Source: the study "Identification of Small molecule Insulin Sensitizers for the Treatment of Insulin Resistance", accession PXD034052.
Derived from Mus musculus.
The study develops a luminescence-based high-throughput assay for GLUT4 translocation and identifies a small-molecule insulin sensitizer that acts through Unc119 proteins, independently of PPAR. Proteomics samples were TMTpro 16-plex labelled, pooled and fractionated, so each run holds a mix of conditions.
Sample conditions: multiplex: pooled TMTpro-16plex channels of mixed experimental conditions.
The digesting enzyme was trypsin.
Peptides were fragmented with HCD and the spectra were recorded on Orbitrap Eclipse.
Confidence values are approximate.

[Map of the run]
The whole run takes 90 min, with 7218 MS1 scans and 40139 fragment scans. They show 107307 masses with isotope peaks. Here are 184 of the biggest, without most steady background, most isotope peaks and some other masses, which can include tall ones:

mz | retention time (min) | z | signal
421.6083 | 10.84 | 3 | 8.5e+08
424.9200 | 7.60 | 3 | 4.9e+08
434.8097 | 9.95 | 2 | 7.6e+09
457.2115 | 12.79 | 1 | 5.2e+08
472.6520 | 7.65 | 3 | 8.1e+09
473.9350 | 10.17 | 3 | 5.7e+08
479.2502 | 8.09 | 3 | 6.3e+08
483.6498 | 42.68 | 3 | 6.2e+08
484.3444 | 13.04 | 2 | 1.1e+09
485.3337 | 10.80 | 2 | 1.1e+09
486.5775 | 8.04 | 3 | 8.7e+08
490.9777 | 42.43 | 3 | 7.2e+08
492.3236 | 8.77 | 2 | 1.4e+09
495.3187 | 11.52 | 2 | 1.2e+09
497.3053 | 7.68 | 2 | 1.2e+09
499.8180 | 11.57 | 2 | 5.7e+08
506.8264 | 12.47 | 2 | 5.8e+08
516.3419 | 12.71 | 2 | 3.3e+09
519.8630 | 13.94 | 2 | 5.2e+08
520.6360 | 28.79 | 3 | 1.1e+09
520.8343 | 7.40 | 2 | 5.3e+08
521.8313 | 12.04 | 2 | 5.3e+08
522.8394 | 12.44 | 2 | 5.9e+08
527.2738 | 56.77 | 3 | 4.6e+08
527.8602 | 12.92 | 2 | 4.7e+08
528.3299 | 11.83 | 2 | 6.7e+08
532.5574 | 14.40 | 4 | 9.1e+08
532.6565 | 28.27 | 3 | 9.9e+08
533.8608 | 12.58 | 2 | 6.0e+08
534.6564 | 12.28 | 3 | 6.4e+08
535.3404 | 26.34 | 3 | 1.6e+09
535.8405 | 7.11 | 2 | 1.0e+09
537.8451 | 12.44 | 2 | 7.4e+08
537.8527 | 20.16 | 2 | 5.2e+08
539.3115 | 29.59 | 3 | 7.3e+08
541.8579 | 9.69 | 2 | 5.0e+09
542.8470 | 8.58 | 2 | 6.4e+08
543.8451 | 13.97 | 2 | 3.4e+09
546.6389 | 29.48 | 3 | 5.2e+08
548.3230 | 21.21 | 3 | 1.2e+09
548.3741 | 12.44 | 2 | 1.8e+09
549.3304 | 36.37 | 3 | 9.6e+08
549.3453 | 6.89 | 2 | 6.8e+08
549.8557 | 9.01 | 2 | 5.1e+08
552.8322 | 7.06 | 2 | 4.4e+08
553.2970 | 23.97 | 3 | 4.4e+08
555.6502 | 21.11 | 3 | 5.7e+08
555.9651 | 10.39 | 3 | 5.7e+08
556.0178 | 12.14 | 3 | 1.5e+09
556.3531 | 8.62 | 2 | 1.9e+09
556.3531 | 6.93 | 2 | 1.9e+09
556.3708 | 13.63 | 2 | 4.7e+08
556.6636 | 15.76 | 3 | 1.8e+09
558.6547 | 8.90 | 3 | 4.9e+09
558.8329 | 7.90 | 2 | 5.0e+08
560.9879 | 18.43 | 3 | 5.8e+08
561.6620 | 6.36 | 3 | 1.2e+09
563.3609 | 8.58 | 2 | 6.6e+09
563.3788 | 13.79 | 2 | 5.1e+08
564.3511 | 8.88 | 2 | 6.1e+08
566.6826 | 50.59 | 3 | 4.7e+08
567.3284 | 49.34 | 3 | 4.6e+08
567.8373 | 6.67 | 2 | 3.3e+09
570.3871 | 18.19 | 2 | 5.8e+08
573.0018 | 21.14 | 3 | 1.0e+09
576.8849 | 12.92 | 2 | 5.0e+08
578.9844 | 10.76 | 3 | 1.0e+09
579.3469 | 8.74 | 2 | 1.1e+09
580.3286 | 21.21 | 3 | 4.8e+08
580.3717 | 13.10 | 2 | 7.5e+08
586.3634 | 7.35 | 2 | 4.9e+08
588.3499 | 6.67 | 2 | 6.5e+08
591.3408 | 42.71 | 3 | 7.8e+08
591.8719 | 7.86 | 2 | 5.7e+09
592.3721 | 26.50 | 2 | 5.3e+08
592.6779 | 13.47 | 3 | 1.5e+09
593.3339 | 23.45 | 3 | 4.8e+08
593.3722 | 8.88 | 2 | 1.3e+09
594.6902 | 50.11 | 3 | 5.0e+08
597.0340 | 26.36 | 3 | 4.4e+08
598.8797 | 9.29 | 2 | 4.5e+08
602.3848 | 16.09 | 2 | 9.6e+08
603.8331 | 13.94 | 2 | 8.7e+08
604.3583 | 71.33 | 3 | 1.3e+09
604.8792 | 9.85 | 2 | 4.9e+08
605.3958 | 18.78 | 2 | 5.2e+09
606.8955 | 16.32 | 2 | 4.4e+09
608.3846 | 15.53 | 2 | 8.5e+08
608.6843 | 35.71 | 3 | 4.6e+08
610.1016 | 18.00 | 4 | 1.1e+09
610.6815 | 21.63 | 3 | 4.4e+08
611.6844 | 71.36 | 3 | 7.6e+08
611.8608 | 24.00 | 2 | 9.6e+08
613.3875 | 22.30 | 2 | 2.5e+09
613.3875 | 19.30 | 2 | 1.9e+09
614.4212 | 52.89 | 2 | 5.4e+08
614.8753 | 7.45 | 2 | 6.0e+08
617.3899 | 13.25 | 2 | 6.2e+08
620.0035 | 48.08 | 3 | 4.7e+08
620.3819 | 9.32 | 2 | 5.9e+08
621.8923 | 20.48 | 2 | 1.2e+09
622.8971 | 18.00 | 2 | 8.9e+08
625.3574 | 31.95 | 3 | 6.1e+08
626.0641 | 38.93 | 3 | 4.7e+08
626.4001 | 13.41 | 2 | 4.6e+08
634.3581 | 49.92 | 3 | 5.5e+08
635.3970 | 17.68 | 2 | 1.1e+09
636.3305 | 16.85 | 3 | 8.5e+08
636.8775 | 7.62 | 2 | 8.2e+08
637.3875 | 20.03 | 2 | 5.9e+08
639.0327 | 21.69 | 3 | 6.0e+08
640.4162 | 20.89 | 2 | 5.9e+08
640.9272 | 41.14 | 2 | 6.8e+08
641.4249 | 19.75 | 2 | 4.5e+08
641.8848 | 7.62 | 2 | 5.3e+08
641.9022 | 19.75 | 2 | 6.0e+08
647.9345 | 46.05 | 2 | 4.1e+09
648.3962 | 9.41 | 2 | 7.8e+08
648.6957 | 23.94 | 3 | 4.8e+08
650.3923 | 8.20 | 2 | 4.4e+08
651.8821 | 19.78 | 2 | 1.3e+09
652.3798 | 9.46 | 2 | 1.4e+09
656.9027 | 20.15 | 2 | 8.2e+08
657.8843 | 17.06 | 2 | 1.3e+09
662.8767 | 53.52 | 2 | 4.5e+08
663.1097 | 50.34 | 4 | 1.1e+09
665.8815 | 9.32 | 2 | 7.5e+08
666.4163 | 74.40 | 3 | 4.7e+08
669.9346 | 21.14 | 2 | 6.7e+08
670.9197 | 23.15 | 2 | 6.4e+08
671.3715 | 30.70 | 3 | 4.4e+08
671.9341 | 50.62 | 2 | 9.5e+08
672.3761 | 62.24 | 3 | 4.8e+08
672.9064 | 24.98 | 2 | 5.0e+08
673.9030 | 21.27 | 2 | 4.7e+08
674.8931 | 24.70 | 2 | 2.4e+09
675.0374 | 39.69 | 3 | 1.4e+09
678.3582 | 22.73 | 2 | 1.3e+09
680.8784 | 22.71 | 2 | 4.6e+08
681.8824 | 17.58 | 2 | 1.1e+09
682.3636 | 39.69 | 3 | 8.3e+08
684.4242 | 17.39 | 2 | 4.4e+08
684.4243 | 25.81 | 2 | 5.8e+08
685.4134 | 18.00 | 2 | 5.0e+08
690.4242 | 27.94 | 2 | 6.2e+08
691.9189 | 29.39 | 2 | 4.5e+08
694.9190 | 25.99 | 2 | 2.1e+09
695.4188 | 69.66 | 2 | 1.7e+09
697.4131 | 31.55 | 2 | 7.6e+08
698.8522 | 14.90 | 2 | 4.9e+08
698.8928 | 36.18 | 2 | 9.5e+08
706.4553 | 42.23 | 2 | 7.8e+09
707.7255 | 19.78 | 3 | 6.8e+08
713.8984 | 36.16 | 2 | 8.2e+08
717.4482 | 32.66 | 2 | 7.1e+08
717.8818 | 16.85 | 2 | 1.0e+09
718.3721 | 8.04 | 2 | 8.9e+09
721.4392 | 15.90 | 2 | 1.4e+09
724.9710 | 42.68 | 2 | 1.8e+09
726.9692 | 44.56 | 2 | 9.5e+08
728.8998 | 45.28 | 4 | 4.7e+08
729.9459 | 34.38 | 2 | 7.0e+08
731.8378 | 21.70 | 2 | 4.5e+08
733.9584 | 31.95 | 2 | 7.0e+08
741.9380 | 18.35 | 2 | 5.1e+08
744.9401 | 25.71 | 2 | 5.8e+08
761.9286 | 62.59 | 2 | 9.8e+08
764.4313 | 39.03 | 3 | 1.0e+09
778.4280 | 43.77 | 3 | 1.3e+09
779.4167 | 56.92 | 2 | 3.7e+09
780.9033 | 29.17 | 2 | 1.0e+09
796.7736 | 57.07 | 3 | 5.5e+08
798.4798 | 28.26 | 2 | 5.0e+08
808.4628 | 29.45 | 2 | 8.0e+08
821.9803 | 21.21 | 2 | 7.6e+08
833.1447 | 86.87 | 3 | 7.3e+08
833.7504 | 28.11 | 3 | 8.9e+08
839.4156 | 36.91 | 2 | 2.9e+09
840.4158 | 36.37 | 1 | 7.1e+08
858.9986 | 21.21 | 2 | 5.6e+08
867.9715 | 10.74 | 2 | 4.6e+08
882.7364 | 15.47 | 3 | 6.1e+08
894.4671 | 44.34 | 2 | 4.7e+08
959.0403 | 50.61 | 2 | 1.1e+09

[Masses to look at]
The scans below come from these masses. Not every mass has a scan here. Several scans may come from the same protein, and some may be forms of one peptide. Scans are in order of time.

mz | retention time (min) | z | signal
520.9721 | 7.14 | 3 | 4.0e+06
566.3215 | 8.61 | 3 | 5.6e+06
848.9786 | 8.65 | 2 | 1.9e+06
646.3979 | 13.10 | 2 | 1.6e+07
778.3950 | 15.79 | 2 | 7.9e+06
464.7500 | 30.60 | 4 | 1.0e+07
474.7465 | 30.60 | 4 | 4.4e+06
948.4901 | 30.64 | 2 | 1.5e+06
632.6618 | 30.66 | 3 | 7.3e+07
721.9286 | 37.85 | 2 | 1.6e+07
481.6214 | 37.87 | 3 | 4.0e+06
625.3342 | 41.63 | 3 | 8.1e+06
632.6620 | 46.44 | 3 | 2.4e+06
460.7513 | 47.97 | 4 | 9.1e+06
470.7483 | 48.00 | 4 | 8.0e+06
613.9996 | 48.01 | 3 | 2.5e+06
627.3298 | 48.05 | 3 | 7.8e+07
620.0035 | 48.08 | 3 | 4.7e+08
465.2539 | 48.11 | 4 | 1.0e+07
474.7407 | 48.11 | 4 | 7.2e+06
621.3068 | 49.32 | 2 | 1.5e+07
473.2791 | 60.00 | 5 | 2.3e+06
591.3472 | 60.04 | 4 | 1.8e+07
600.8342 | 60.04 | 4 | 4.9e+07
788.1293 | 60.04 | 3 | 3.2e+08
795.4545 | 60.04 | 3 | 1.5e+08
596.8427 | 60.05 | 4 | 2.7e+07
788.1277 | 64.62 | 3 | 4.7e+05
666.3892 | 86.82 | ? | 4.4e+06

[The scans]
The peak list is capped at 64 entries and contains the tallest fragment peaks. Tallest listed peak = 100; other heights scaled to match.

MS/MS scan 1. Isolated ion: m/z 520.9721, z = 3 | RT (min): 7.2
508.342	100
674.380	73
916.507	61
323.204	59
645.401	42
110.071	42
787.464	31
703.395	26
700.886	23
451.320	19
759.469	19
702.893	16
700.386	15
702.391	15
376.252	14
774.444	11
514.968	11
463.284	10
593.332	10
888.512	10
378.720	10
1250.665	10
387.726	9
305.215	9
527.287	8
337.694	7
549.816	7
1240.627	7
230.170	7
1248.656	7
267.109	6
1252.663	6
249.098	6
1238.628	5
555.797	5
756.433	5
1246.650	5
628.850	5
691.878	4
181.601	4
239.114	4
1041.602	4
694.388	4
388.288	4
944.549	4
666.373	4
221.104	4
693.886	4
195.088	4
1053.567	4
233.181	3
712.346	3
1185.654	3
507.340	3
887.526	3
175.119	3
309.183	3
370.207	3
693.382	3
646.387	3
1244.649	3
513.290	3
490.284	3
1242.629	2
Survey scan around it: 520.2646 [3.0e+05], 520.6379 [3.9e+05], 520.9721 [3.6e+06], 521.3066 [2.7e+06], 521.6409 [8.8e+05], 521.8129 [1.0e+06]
Assignments: y1 (451.32), y2 (508.34), y3 (645.40), y3^2+ (323.20), y4 (774.44), y4^2+ (387.73), y5 (887.53), y6 (944.55), y7 (1041.60), y8^2+ (549.82), y9 (1185.65), y9^2+ (593.33), b1 (376.25), b2 (463.28), b5 (674.38), b6 (787.46), b7 (916.51), b8 (1053.57), b8^2+ (527.29), b9^2+ (555.80), y4-H2O (756.43), y4-H2O^2+ (378.72), a5 (646.39), a6 (759.47), a7 (888.51), prec-H2O^3+ (514.97), internal HG (195.09), internal EH-CO (239.11), internal EH-H2O (249.10), internal EH (267.11), H immonium (110.07), cleaved tag (305.22)
Best match: (+304.21)-ASGPGLEHGK(+304.21) - very strong
From: Filamin-B (Flnb, Q80X90)

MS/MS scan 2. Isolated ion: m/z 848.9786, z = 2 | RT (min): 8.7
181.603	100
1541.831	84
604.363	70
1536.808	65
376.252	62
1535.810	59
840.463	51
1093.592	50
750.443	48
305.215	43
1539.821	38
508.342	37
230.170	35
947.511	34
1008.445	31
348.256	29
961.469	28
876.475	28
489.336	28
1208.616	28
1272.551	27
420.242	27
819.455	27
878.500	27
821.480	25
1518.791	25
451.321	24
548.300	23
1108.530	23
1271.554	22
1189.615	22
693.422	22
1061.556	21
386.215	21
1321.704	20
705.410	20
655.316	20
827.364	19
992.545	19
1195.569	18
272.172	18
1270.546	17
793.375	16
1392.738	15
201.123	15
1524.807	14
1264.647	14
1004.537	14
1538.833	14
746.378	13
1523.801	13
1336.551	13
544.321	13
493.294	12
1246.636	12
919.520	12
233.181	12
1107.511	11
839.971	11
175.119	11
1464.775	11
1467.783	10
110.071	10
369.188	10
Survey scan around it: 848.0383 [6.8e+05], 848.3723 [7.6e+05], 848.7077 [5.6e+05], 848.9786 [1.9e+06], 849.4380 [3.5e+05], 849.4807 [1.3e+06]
Assignments: y1 (451.32), y2 (508.34), y4 (693.42), y5 (750.44), y6 (821.48), y7 (878.50), y8 (992.55), y9 (1093.59), y10 (1208.62), y11 (1321.70), b1 (376.25), b2 (489.34), b3 (604.36), b4 (705.41), b5 (819.46), b6 (876.48), b7 (947.51), b8 (1004.54), b9 (1061.56), b10 (1189.62), b11 (1246.64), a1 (348.26), a7 (919.52), prec-H2O^2+ (839.97), prec-NH3^2+ (840.46), cleaved tag (305.22)
Best match: (+304.21)-AIDTNGAGGQGK(+304.21) - very strong
From: Filamin-B (Flnb, Q80X90)

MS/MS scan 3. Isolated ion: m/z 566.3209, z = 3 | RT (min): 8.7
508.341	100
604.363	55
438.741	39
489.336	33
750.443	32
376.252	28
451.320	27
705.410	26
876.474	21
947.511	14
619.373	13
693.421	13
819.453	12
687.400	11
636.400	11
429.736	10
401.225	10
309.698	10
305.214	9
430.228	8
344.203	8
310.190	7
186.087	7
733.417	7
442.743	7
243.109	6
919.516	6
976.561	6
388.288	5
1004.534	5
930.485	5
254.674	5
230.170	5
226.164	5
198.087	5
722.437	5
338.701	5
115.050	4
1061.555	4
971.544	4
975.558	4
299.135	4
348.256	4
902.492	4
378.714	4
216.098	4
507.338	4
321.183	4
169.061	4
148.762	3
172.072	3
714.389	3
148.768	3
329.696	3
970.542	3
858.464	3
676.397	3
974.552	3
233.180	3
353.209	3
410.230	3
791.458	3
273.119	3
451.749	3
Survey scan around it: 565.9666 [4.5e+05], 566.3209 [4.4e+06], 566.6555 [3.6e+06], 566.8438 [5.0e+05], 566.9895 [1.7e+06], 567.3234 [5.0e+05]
Same neutral mass as scan 2, in a different charge state and at about the same time. The peaks in common include that scan's b6, b7, b8, b9, y1, y2, y4 and y5.
Assignments: y1 (451.32), y1^2+ (226.16), y2 (508.34), y2^2+ (254.67), y3 (636.40), y4 (693.42), y5 (750.44), b1 (376.25), b2 (489.34), b3 (604.36), b4 (705.41), b5 (819.45), b6 (876.47), b7 (947.51), b8 (1004.53), b9 (1061.56), y3-NH3 (619.37), y3-NH3^2+ (310.19), y4-NH3 (676.40), y4-NH3^2+ (338.70), y5-NH3 (733.42), b4-H2O (687.40), b6-H2O (858.46), b7-NH3 (930.49), a1 (348.26), a5 (791.46), a7 (919.52), internal GG (115.05), internal NG (172.07), internal GQ (186.09), internal TN-H2O (198.09), internal TN (216.10), internal NGA (243.11), internal TNG (273.12), cleaved tag (305.21)
Best match: (+304.21)-AIDTNGAGGQGK(+304.21) - very strong
From: Filamin-B (Flnb, Q80X90)

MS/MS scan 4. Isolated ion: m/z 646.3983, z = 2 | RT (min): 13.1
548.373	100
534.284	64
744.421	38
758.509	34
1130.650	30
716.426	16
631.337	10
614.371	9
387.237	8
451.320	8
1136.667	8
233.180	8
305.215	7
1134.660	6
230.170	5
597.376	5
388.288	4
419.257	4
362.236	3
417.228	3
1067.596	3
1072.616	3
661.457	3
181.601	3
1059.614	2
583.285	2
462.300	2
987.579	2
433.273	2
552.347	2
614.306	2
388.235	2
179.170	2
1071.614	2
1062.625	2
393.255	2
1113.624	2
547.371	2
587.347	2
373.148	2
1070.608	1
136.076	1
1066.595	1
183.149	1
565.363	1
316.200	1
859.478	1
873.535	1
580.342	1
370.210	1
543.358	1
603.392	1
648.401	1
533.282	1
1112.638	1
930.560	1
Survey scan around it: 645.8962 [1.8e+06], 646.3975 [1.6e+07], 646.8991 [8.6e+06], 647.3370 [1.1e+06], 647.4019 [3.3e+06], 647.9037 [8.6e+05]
Assignments: y1 (451.32), y2 (548.37), y3 (661.46), y4 (758.51), y5 (873.54), y6 (930.56), b1 (362.24), b2 (419.26), b3 (534.28), b4 (631.34), b5 (744.42), a5 (716.43), cleaved tag (305.22)
Best match: (+304.21)-GGDPIPK(+304.21) - very strong
From: Filamin-B (Flnb, Q80X90)

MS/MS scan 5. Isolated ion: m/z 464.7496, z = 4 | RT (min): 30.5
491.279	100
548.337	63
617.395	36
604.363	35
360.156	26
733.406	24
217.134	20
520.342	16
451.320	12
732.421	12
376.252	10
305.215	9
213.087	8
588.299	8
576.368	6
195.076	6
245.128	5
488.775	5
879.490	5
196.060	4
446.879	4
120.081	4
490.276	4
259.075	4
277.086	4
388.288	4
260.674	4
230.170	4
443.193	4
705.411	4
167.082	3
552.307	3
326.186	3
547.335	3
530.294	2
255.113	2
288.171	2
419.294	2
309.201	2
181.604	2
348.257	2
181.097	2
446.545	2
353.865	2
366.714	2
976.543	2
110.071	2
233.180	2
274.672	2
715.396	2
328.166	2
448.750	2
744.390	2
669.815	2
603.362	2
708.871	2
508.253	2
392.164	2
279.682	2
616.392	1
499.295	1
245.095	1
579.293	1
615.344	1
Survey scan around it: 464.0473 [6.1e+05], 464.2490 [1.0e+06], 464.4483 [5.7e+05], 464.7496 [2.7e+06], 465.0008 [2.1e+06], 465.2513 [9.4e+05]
Assignments: y1 (451.32), y2 (520.34), y2^2+ (260.67), y3 (617.40), y3^2+ (309.20), y4 (732.42), y4^2+ (366.71), y5 (879.49), y6 (976.54), y6^2+ (488.78), b1 (376.25), b2 (491.28), b3 (604.36), b4 (733.41), b4-H2O (715.40), a1 (348.26), a3 (576.37), a4 (705.41), prec-CH4SO^4+ (448.75), internal PS(-18.01) (167.08), internal DP (213.09), internal PF-CO (217.13), internal M(+15.99)P (245.10), internal PF (245.13), internal EM(+15.99)-H2O (259.08), internal EM(+15.99) (277.09), internal PFD (360.16), internal M(+15.99)PF (392.16), F immonium (120.08), cleaved tag (305.22)
Best match: (+304.21)-ADIEM(+15.99)PFDPS(-18.01)K(+304.21) - strong
From: Filamin-B (Flnb, Q80X90)

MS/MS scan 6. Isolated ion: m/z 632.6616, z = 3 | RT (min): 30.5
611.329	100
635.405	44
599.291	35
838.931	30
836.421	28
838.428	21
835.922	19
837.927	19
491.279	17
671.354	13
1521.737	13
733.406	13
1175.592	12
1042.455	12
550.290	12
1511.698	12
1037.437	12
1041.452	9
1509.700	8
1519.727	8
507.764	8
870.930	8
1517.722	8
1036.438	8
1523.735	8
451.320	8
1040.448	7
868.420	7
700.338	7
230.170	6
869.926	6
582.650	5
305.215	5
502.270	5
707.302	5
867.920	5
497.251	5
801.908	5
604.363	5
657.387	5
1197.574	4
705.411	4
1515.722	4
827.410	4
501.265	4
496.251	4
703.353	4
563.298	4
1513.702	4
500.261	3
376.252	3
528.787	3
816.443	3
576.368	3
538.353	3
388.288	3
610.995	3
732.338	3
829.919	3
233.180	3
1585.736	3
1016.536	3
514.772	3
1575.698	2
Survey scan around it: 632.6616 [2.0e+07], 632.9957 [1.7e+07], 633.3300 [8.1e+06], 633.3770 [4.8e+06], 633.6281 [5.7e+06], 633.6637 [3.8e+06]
Compared with scan 5, this peptide measures about 39.99 Da heavier. The peaks in common include that scan's b1, b2, b3, b4 and y1. Shifted by that mass: scan 5's y6 to 1016.54.
Assignments: y1 (451.32), y2 (538.35), y3 (635.41), y6 (1016.54), y9^2+ (703.35), b1 (376.25), b2 (491.28), b3 (604.36), b4 (733.41), y6-NH3^2+ (500.26), y9-CH4SO^2+ (671.35), b5-CH4SO (816.44), b8-CH4SO (1197.57), a3 (576.37), a4 (705.41), prec-CH4SO^3+ (611.33), cleaved tag (305.22)
Best match: (+304.21)-ADIEM(+15.99)PFDPSK(+304.21) plus a sodium ion in place of a proton (+21.982 Da), site not determined - strong
From: Filamin-B (Flnb, Q80X90)

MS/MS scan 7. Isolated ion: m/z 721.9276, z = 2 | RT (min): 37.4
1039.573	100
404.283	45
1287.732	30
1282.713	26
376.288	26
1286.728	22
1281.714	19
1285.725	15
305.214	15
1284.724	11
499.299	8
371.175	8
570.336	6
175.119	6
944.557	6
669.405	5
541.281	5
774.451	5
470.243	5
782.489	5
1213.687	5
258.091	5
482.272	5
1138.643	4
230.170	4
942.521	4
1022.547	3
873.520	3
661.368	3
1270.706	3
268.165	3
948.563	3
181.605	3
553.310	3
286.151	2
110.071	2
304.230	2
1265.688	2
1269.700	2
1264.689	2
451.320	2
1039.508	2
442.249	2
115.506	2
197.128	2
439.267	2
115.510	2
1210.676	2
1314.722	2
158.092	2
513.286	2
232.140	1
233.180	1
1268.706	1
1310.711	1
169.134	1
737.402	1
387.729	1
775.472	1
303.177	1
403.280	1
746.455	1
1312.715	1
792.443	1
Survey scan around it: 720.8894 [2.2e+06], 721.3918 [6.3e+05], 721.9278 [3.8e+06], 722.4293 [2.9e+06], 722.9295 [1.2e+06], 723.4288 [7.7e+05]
Assignments: y1 (175.12), y2 (232.14), y3 (303.18), y5 (499.30), y6 (570.34), y7 (669.41), y8 (782.49), y9 (942.52), y10 (1039.57), b1 (404.28), b3 (661.37), b4 (774.45), b5 (873.52), b6 (944.56), y1-NH3 (158.09), y3-NH3 (286.15), y5-NH3 (482.27), y6-NH3 (553.31), y10-NH3 (1022.55), a1 (376.29), a4 (746.46), internal PV-CO (169.13), internal PV (197.13), internal PC(+57.02) (258.09), internal VAP (268.17), internal PC(+57.02)L (371.18), internal PC(+57.02)LV (470.24), internal PC(+57.02)LVA (541.28), cleaved tag (305.21)
Best match: (+304.21)-VPC(+57.02)LVAPVAGR - very strong
From: Filamin-B (Flnb, Q80X90)

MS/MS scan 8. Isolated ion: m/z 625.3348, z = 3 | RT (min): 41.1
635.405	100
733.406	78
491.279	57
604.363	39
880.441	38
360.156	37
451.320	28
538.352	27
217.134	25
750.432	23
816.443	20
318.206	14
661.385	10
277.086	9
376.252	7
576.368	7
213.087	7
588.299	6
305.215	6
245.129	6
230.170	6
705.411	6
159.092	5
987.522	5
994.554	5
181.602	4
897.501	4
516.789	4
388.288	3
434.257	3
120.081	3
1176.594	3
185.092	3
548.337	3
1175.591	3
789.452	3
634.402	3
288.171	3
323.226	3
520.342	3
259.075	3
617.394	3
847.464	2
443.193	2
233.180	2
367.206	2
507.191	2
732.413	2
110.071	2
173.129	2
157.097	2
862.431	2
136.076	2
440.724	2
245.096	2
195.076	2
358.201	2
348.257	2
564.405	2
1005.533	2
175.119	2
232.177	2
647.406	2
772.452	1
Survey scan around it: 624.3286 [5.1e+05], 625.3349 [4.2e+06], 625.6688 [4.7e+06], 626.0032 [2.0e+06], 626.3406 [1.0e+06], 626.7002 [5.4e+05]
Against scan 5, the neutral mass is about 18.01 Da heavier. The peaks in common include that scan's b1, b2, b3, b4 and y1. Shifted by that mass, divided by the ion's charge: scan 5's y2 to 538.35, y3 to 635.41, y3^2+ to 318.21, y4 to 750.43, y5 to 897.50.
Assignments: y1 (451.32), y2 (538.35), y3 (635.41), y3^2+ (318.21), y4 (750.43), y5 (897.50), y6 (994.55), b1 (376.25), b2 (491.28), b3 (604.36), b4 (733.41), b5 (880.44), y2-H2O (520.34), y3-H2O (617.39), y4-NH3^2+ (367.21), b5-CH4SO (816.44), b5-H2O (862.43), b8-CH4SO (1175.59), a1 (348.26), a3 (576.37), a4 (705.41), internal PS-CO (157.10), internal PS (185.09), internal DP (213.09), internal PF-CO (217.13), internal M(+15.99)P (245.10), internal PF (245.13), internal EM(+15.99)-H2O (259.08), internal EM(+15.99) (277.09), internal PFD (360.16), internal M(+15.99)PFD (507.19), F immonium (120.08), cleaved tag (305.22), b8-CH4SO isotope (1176.59)
Best match: (+304.21)-ADIEM(+15.99)PFDPSK(+304.21) - very strong
From: Filamin-B (Flnb, Q80X90)

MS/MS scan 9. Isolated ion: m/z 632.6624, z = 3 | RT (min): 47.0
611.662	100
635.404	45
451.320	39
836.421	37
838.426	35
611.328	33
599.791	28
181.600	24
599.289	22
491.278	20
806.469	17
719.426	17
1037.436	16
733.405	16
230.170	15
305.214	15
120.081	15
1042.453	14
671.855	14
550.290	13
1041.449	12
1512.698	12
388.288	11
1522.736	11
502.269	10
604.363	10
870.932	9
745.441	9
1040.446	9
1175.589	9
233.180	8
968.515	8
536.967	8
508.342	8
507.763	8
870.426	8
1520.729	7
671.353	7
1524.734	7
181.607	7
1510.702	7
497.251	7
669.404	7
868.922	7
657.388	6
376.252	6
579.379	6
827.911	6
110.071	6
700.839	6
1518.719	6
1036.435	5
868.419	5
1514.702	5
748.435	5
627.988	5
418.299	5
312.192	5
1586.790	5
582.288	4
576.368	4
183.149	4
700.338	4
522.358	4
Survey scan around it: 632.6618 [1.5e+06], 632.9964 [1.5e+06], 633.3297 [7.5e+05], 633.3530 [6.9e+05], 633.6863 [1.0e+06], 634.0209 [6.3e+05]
The same precursor as scan 6, but 17 min later. Recurring here: scan 6's b1, b2, b3, b4, y1 and y3.
Assignments: y1 (451.32), y3 (635.40), y7^2+ (582.29), y10 (1520.73), b1 (376.25), b2 (491.28), b3 (604.36), b4 (733.41), y7-CH4SO^2+ (550.29), a3 (576.37), prec-CH4SO^3+ (611.33), F immonium (120.08), cleaved tag (305.21)
Best match: (+304.21)-ADIEM(+15.99)PFDPSK(+304.21) with a sodium ion in place of a proton (+21.982 Da); the site is not settled - strong
From: Filamin-B (Flnb, Q80X90)

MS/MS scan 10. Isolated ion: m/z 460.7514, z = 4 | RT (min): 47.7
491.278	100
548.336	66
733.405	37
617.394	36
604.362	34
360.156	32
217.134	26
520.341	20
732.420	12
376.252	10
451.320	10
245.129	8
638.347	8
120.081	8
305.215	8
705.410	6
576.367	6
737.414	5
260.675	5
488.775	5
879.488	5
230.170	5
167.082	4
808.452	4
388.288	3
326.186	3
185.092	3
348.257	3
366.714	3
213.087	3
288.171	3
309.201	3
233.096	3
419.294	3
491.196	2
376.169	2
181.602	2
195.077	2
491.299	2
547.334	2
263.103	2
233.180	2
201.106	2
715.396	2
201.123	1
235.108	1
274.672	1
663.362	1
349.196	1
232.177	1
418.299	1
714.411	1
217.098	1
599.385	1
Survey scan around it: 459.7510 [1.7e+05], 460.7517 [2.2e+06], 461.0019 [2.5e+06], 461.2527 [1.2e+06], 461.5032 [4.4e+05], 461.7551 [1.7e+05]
Relative to scan 5, this peptide measures about 15.99 Da lighter. Shared peaks include scan 5's y2, y2^2+, y3, y3^2+, y4, y4^2+, y5 and y6^2+.
Assignments: y1 (451.32), y2 (520.34), y2^2+ (260.68), y3 (617.39), y3^2+ (309.20), y4 (732.42), y4^2+ (366.71), y5 (879.49), y6^2+ (488.78), b1 (376.25), b2 (491.28), b3 (604.36), b4 (733.41), y3-H2O (599.39), y4-H2O (714.41), b4-H2O (715.40), a1 (348.26), a3 (576.37), a4 (705.41), internal PS(-18.01) (167.08), internal DP-CO (185.09), internal DP (213.09), internal PF-CO (217.13), internal FD-CO (235.11), internal PF (245.13), internal FD (263.10), internal PFD (360.16), internal MPF (376.17), internal MPFD (491.20), F immonium (120.08), cleaved tag (305.22)
Best match: (+304.21)-ADIEMPFDPS(-18.01)K(+304.21) - strong
From: Filamin-B (Flnb, Q80X90)

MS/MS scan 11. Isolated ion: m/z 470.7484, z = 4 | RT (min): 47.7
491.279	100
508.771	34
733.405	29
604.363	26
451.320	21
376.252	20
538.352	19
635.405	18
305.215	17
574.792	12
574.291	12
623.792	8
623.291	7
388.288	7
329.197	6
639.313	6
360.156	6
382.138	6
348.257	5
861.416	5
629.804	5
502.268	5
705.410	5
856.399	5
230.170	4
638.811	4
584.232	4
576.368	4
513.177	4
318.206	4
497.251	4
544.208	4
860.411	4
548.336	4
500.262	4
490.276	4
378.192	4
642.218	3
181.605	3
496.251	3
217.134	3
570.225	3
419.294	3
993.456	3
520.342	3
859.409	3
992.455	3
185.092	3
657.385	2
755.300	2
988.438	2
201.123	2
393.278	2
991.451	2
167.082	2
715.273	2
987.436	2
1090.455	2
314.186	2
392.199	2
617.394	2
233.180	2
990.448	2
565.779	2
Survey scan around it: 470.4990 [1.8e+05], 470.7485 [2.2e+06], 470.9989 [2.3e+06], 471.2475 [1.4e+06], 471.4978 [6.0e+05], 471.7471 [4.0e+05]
Assignments: no assignments
Best match: unassigned

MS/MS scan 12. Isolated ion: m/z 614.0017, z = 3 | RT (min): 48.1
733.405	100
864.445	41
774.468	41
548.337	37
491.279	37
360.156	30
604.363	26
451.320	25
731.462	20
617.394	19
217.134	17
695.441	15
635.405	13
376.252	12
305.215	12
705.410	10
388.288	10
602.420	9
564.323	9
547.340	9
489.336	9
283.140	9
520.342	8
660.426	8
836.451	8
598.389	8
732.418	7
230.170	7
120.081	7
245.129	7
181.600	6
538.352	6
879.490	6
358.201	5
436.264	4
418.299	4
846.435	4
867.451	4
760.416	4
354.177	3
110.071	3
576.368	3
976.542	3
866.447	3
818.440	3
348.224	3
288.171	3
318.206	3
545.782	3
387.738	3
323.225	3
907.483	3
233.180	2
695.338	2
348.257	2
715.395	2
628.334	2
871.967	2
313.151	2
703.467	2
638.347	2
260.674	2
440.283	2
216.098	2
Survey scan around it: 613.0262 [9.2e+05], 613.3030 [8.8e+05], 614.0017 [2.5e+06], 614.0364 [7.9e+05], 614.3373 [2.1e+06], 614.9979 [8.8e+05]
The same neutral mass and time as scan 10, whose b2, b3, b4, y2, y2^2+, y3, y4 and y5 recur. So this is probably the same peptide, though this scan can't settle it alone.
Assignments: no assignments
Best match: unknown

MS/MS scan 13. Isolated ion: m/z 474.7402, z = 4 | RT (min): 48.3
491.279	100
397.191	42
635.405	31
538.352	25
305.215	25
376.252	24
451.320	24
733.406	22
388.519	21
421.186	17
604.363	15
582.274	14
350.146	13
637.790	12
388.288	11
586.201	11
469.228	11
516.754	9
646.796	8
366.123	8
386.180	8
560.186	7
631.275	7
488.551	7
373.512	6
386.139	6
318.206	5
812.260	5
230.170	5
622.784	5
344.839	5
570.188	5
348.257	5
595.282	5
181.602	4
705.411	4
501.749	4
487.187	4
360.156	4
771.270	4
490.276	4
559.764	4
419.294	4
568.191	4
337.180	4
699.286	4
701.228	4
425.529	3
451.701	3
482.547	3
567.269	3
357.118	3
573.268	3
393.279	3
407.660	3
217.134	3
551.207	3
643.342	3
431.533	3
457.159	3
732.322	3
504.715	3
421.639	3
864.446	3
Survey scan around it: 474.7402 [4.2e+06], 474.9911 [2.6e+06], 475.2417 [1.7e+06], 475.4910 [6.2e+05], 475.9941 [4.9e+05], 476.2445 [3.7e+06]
Assignments: no assignments
Best match: unidentified

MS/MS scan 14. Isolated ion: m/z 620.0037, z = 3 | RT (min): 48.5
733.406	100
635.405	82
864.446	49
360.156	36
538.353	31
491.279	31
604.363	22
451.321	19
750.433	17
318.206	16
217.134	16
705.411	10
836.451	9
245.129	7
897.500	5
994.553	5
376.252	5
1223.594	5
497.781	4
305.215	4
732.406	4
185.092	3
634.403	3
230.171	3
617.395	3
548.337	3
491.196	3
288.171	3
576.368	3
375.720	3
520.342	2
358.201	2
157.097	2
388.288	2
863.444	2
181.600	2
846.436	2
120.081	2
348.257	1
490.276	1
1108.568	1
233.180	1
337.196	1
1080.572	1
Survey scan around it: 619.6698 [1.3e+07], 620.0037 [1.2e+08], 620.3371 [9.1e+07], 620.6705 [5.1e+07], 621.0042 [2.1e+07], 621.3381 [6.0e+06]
Relative to scan 8, the neutral mass is about 15.99 Da lighter. Recurring here: scan 8's b4, y1, y2, y3, y3^2+, y4, y5 and y6. Moved by the same mass: that scan's b5 to 864.45.
Assignments: y1 (451.32), y2 (538.35), y3 (635.41), y3^2+ (318.21), y4 (750.43), y4^2+ (375.72), y5 (897.50), y6 (994.55), y6^2+ (497.78), b1 (376.25), b2 (491.28), b3 (604.36), b4 (733.41), b5 (864.45), b7 (1108.57), b8 (1223.59), y2-H2O (520.34), y3-H2O (617.40), b5-H2O (846.44), a1 (348.26), a3 (576.37), a4 (705.41), a5 (836.45), a7 (1080.57), internal PS-CO (157.10), internal PS (185.09), internal PF-CO (217.13), internal PF (245.13), internal PFD (360.16), internal MPFD (491.20), F immonium (120.08), cleaved tag (305.22)
Best match: (+304.21)-ADIEMPFDPSK(+304.21) - very strong
From: Filamin-B (Flnb, Q80X90)

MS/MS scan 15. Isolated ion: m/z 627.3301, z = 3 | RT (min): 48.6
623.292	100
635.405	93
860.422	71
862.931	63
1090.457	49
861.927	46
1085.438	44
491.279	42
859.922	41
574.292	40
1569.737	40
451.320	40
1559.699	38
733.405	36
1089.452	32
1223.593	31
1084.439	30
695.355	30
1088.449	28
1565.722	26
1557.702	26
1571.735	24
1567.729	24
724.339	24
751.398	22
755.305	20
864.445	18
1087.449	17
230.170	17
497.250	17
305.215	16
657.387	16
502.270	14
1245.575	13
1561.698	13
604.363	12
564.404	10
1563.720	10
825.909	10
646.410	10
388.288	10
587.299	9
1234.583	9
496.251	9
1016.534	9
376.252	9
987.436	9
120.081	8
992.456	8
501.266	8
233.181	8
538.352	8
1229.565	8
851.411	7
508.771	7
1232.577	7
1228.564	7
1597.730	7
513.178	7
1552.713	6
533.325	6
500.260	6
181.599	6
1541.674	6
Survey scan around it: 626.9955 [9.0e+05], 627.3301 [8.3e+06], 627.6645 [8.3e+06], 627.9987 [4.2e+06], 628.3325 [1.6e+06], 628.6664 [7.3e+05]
Compared with scan 6, this peptide measures about 15.99 Da lighter. Shared peaks include scan 6's b1, b2, b3, b4, y1, y2, y3 and y6. Moved by the same mass, divided by the ion's charge: that scan's y9^2+ to 695.36.
Assignments: y1 (451.32), y2 (538.35), y3 (635.41), y6 (1016.53), y6^2+ (508.77), y7^2+ (574.29), y9^2+ (695.36), b1 (376.25), b2 (491.28), b3 (604.36), b4 (733.41), b5 (864.45), b8 (1245.58), y6-NH3^2+ (500.26), internal MPFD(+21.98) (513.18), F immonium (120.08), cleaved tag (305.22)
Best match: (+304.21)-ADIEMPFDPSK(+304.21), carrying a sodium ion in place of a proton (+21.982 Da) at an undetermined site - strong
From: Filamin-B (Flnb, Q80X90)

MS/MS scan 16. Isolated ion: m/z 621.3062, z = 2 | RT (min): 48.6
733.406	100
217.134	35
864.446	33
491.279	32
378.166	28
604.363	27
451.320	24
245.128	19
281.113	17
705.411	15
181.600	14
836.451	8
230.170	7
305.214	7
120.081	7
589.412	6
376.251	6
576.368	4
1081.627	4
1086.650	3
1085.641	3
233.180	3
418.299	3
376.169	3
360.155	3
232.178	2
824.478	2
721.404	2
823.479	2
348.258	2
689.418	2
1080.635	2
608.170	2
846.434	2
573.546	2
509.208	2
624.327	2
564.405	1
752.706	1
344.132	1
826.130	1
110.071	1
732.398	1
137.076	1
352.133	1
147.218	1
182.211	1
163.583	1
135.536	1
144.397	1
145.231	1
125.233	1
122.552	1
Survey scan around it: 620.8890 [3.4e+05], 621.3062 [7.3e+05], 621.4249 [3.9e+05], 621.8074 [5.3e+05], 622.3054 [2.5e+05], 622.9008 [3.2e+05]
Relative to scan 14, the neutral mass is about 616.39 Da lighter. Shared peaks include that scan's b1, b2, b3, b4 and b5. Shifted by that mass: that scan's y5 to 281.11 (y2 here), y6 to 378.17 (y3 here).
Assignments: y2 (281.11), y3 (378.17), y4 (509.21), b1 (376.25), b2 (491.28), b3 (604.36), b4 (733.41), b5 (864.45), y3-H2O (360.16), b5-H2O (846.43), a1 (348.26), a3 (576.37), a4 (705.41), a5 (836.45), internal PF-CO (217.13), internal PF (245.13), internal MPF (376.17), F immonium (120.08), cleaved tag (305.21)
Best match: (+304.21)-ADIEMPFD - very strong
From: Filamin-B (Flnb, Q80X90)

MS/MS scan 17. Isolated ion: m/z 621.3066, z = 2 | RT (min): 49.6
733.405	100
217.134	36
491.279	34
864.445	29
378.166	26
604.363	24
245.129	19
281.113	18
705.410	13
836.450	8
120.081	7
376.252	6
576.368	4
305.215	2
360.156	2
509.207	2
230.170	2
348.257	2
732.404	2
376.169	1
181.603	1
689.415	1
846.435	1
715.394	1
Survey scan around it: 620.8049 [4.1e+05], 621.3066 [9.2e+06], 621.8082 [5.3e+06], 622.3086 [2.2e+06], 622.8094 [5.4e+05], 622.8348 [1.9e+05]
The same precursor as scan 16. Shared peaks include scan 16's b1, b2, b3, b4, b5, y2, y3 and y4.
Assignments: y2 (281.11), y3 (378.17), y4 (509.21), b1 (376.25), b2 (491.28), b3 (604.36), b4 (733.41), b5 (864.45), y3-H2O (360.16), b4-H2O (715.39), b5-H2O (846.44), a1 (348.26), a3 (576.37), a4 (705.41), a5 (836.45), internal PF-CO (217.13), internal PF (245.13), internal MPF (376.17), F immonium (120.08), cleaved tag (305.22)
Best match: (+304.21)-ADIEMPFD - very strong
From: Filamin-B (Flnb, Q80X90)

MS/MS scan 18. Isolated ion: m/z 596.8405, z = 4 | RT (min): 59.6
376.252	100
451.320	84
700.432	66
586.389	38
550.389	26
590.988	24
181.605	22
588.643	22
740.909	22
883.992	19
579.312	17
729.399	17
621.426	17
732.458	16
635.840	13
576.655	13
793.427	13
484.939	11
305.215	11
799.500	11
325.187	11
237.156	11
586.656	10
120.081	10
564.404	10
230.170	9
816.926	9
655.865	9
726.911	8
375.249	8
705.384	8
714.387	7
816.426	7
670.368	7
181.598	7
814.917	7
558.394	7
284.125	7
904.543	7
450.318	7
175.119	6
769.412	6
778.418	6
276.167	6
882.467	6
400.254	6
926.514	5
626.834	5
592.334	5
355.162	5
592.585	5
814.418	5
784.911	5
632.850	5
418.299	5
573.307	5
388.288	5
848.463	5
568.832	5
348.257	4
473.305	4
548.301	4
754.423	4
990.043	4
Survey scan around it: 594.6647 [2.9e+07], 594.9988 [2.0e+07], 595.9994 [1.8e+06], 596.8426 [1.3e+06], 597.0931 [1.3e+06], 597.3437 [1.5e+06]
Assignments: y1 (451.32), y2 (550.39), y3 (621.43), y8^2+ (568.83), y10^2+ (655.87), y11^2+ (729.40), y12^2+ (793.43), b1 (376.25), b2 (473.31), b3 (586.39), b4 (700.43), b5 (799.50), y12-NH3^2+ (784.91), a1 (348.26), a3 (558.39), prec-H2O^4+ (592.33), prec-NH3^4+ (592.59), internal PLN (325.19), F immonium (120.08), cleaved tag (305.22)
Best match: (+304.21)-APLNVQFSSPLPGEAVK(+304.21) with a sodium ion in place of a proton (+21.982 Da) (unlocalised) - strong
From: Filamin-B (Flnb, Q80X90)

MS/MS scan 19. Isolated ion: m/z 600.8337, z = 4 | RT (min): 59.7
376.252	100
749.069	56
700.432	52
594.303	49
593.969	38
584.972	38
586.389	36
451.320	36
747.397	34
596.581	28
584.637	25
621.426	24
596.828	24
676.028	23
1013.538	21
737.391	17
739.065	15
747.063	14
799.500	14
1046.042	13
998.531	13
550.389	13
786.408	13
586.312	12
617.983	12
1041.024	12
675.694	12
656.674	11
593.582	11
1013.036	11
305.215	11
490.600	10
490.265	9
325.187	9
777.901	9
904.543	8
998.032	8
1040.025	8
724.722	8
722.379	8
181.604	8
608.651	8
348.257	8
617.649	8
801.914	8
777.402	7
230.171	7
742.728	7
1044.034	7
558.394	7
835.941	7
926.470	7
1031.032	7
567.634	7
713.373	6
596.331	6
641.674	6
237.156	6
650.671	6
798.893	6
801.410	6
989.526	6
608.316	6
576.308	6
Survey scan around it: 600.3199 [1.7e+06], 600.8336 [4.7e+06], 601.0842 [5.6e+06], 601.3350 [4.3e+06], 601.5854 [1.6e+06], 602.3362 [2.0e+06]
Against scan 18, the neutral mass is about 15.97 Da heavier. Shared peaks include that scan's b1, b3, b4, b5, y1, y2 and y3. Shifted by that mass, divided by the ion's charge: scan 18's y11^2+ to 737.39, y12^2+ to 801.41.
Assignments: y1 (451.32), y2 (550.39), y3 (621.43), y11^2+ (737.39), y12^2+ (801.41), y16^2+ (1013.04), b1 (376.25), b3 (586.39), b4 (700.43), b5 (799.50), a1 (348.26), a3 (558.39), prec-H2O^4+ (596.33), prec-NH3^4+ (596.58), internal PLN (325.19), cleaved tag (305.22), prec-NH3^4+ isotope (596.83), y12^2+ isotope (801.91), y16^2+ isotope (1013.54)
Best match: (+304.21)-APLNVQFSSPLPGEAVK(+304.21) + a calcium ion in place of two protons (+37.947 Da) (site open) - strong
From: Filamin-B (Flnb, Q80X90)

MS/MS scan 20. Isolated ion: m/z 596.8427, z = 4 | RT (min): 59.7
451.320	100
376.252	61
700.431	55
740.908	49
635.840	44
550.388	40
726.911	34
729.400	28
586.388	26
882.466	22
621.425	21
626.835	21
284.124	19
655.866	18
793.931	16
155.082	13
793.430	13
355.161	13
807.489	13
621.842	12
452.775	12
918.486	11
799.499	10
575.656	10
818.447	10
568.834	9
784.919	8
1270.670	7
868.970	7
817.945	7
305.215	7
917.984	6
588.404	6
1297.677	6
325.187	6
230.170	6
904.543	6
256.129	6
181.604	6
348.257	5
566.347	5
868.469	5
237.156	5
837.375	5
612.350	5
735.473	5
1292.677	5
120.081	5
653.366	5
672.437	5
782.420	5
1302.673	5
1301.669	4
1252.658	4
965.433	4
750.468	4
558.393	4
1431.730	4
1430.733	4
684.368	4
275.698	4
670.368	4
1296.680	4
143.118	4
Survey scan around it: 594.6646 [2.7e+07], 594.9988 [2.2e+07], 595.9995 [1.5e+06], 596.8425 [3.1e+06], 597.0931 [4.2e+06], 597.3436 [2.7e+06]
Same neutral mass and time as scan 18, whose b4, b5, y2, y3, y8^2+, y10^2+, y11^2+ and y12^2+ recur. So this is probably the same peptide, although on its own this scan gives no match.
Assignments: no assignments
Best match: no reliable match

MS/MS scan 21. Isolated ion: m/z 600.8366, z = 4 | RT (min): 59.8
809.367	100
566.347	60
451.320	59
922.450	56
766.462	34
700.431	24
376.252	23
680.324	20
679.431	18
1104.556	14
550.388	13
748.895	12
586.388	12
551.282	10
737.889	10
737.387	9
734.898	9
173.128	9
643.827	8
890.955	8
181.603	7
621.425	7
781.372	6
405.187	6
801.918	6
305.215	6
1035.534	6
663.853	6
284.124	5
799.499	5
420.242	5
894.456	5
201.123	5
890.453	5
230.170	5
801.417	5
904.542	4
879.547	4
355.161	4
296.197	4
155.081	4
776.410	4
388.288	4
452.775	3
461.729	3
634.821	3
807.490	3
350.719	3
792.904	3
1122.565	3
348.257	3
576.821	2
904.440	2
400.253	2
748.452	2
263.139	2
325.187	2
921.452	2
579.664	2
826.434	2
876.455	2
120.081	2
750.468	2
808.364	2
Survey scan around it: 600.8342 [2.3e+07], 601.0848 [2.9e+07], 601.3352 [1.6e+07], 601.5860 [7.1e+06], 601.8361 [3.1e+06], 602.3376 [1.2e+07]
Assignments: no assignments
Best match: no confident match

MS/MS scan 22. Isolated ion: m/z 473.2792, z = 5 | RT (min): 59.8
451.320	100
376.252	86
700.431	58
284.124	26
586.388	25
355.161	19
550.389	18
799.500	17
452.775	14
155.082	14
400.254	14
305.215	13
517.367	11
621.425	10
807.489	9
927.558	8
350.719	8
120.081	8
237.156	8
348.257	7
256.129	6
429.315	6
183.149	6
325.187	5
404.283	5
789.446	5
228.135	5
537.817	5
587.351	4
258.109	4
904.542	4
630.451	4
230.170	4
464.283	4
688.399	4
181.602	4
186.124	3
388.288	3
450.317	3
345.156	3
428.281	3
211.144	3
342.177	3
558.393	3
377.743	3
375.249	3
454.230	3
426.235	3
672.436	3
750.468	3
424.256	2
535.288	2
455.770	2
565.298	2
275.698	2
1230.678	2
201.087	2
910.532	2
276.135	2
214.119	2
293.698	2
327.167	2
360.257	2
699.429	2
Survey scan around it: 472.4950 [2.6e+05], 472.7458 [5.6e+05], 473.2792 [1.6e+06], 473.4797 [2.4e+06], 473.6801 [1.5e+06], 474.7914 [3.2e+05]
Against scan 18, the neutral mass is about 21.97 Da lighter. Recurring here: scan 18's b1, b3, b4, b5, y1, y2 and y3.
Assignments: y1 (451.32), y2 (550.39), y2^2+ (275.70), y3 (621.43), y4 (750.47), y5 (807.49), y6 (904.54), y6^2+ (452.78), b1 (376.25), b3 (586.39), b4 (700.43), b5 (799.50), b6 (927.56), b6-NH3 (910.53), b9-H2O (1230.68), a1 (348.26), a3 (558.39), a4 (672.44), internal PG (155.08), internal PL-CO (183.15), internal NV-CO (186.12), internal EA (201.09), internal PL (211.14), internal NV (214.12), internal LN (228.14), internal GEA (258.11), internal QF (276.14), internal PGE (284.12), internal PLN (325.19), internal NVQ (342.18), internal PGEA (355.16), internal PLNV (424.26), internal PGEAV (454.23), internal PLPGEA (565.30), F immonium (120.08), cleaved tag (305.22)
Best match: (+304.21)-APLNVQFSSPLPGEAVK(+304.21) - very strong
From: Filamin-B (Flnb, Q80X90)

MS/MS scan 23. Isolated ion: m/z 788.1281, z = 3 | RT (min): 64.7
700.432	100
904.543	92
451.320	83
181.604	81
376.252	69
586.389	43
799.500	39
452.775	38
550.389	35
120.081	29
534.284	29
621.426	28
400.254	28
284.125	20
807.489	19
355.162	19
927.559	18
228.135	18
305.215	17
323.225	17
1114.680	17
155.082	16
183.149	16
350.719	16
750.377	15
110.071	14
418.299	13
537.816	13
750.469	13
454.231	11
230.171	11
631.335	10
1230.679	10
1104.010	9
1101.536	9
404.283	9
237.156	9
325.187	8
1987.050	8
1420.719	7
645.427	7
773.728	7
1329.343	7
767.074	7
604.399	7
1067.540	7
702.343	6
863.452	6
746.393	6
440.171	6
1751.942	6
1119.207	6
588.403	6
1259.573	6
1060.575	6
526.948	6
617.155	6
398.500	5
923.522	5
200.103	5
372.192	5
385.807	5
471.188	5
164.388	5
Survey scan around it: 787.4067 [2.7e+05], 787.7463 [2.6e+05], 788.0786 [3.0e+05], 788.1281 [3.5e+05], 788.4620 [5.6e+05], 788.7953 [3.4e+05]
The same neutral mass as scan 22, at another charge, but 5 min later. Shared peaks include that scan's b6, y1, y2, y3, y4, y5, y6 and y6^2+.
Assignments: y1 (451.32), y2 (550.39), y3 (621.43), y4 (750.47), y5 (807.49), y6 (904.54), y6^2+ (452.78), y8 (1114.68), b1 (376.25), b3 (586.39), b4 (700.43), b5 (799.50), b6 (927.56), y3-NH3 (604.40), b9-H2O (1230.68), internal PG (155.08), internal LN (228.14), internal PGE (284.13), internal PLN (325.19), internal PGEA (355.16), internal PGEAV (454.23), F immonium (120.08), cleaved tag (305.22)
Best match: (+304.21)-APLNVQFSSPLPGEAVK(+304.21) - very strong
From: Filamin-B (Flnb, Q80X90)

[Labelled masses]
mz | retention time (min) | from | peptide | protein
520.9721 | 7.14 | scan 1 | (+304.21)-ASGPGLEHGK(+304.21) | Flnb
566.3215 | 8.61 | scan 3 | (+304.21)-AIDTNGAGGQGK(+304.21) | Flnb
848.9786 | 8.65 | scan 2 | (+304.21)-AIDTNGAGGQGK(+304.21) | Flnb
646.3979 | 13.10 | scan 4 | (+304.21)-GGDPIPK(+304.21) | Flnb
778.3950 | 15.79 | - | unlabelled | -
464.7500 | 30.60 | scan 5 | (+304.21)-ADIEM(+15.99)PFDPS(-18.01)K(+304.21) | Flnb
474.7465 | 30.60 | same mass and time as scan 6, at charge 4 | (+304.21)-ADIEM(+15.99)PFDPSK(+304.21) with a sodium ion in place of a proton (+21.982 Da); the site is not settled | Flnb
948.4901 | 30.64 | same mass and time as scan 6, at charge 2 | (+304.21)-ADIEM(+15.99)PFDPSK(+304.21) with a sodium ion in place of a proton (+21.982 Da) (unlocalised) | Flnb
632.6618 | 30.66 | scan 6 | (+304.21)-ADIEM(+15.99)PFDPSK(+304.21), carrying a sodium ion in place of a proton (+21.982 Da) at an undetermined site | Flnb
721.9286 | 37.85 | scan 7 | (+304.21)-VPC(+57.02)LVAPVAGR | Flnb
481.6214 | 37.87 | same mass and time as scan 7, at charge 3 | (+304.21)-VPC(+57.02)LVAPVAGR | Flnb
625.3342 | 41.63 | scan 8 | (+304.21)-ADIEM(+15.99)PFDPSK(+304.21) | Flnb
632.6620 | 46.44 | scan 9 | (+304.21)-ADIEM(+15.99)PFDPSK(+304.21) with a sodium ion in place of a proton (+21.982 Da); the site is not settled | Flnb
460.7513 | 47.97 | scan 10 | (+304.21)-ADIEMPFDPS(-18.01)K(+304.21) | Flnb
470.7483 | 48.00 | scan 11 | unlabelled | -
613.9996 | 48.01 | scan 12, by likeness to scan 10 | (+304.21)-ADIEMPFDPS(-18.01)K(+304.21) | Flnb
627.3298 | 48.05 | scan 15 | (+304.21)-ADIEMPFDPSK(+304.21) plus a sodium ion in place of a proton (+21.982 Da), site not determined | Flnb
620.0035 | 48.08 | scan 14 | (+304.21)-ADIEMPFDPSK(+304.21) | Flnb
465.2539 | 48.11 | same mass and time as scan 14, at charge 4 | (+304.21)-ADIEMPFDPSK(+304.21) | Flnb
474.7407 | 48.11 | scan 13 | unlabelled | -
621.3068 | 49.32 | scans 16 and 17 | (+304.21)-ADIEMPFD | Flnb
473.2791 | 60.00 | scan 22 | (+304.21)-APLNVQFSSPLPGEAVK(+304.21) | Flnb
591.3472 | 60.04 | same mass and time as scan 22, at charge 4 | (+304.21)-APLNVQFSSPLPGEAVK(+304.21) | Flnb
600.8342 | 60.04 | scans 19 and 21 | (+304.21)-APLNVQFSSPLPGEAVK(+304.21) plus a calcium ion in place of two protons (+37.947 Da), site not determined | Flnb
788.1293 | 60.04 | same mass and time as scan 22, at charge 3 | (+304.21)-APLNVQFSSPLPGEAVK(+304.21) | Flnb
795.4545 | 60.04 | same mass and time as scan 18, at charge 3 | (+304.21)-APLNVQFSSPLPGEAVK(+304.21) with a sodium ion in place of a proton (+21.982 Da); the site is not settled | Flnb
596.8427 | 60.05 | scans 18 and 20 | (+304.21)-APLNVQFSSPLPGEAVK(+304.21) with a sodium ion in place of a proton (+21.982 Da) (unlocalised) | Flnb
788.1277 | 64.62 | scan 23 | (+304.21)-APLNVQFSSPLPGEAVK(+304.21) | Flnb
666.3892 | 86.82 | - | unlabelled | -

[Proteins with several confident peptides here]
- Scans 1, 2, 3, 4, 5, 6, 7, 8, 9, 10, 14, 15, 16, 17, 18, 19, 22 and 23: 7 peptides of Filamin-B (Flnb, Q80X90). These scans cover residues 878-894, 925-931, 965-976, 989-999, 1125-1135 and 1138-1147 of its 2602 residues.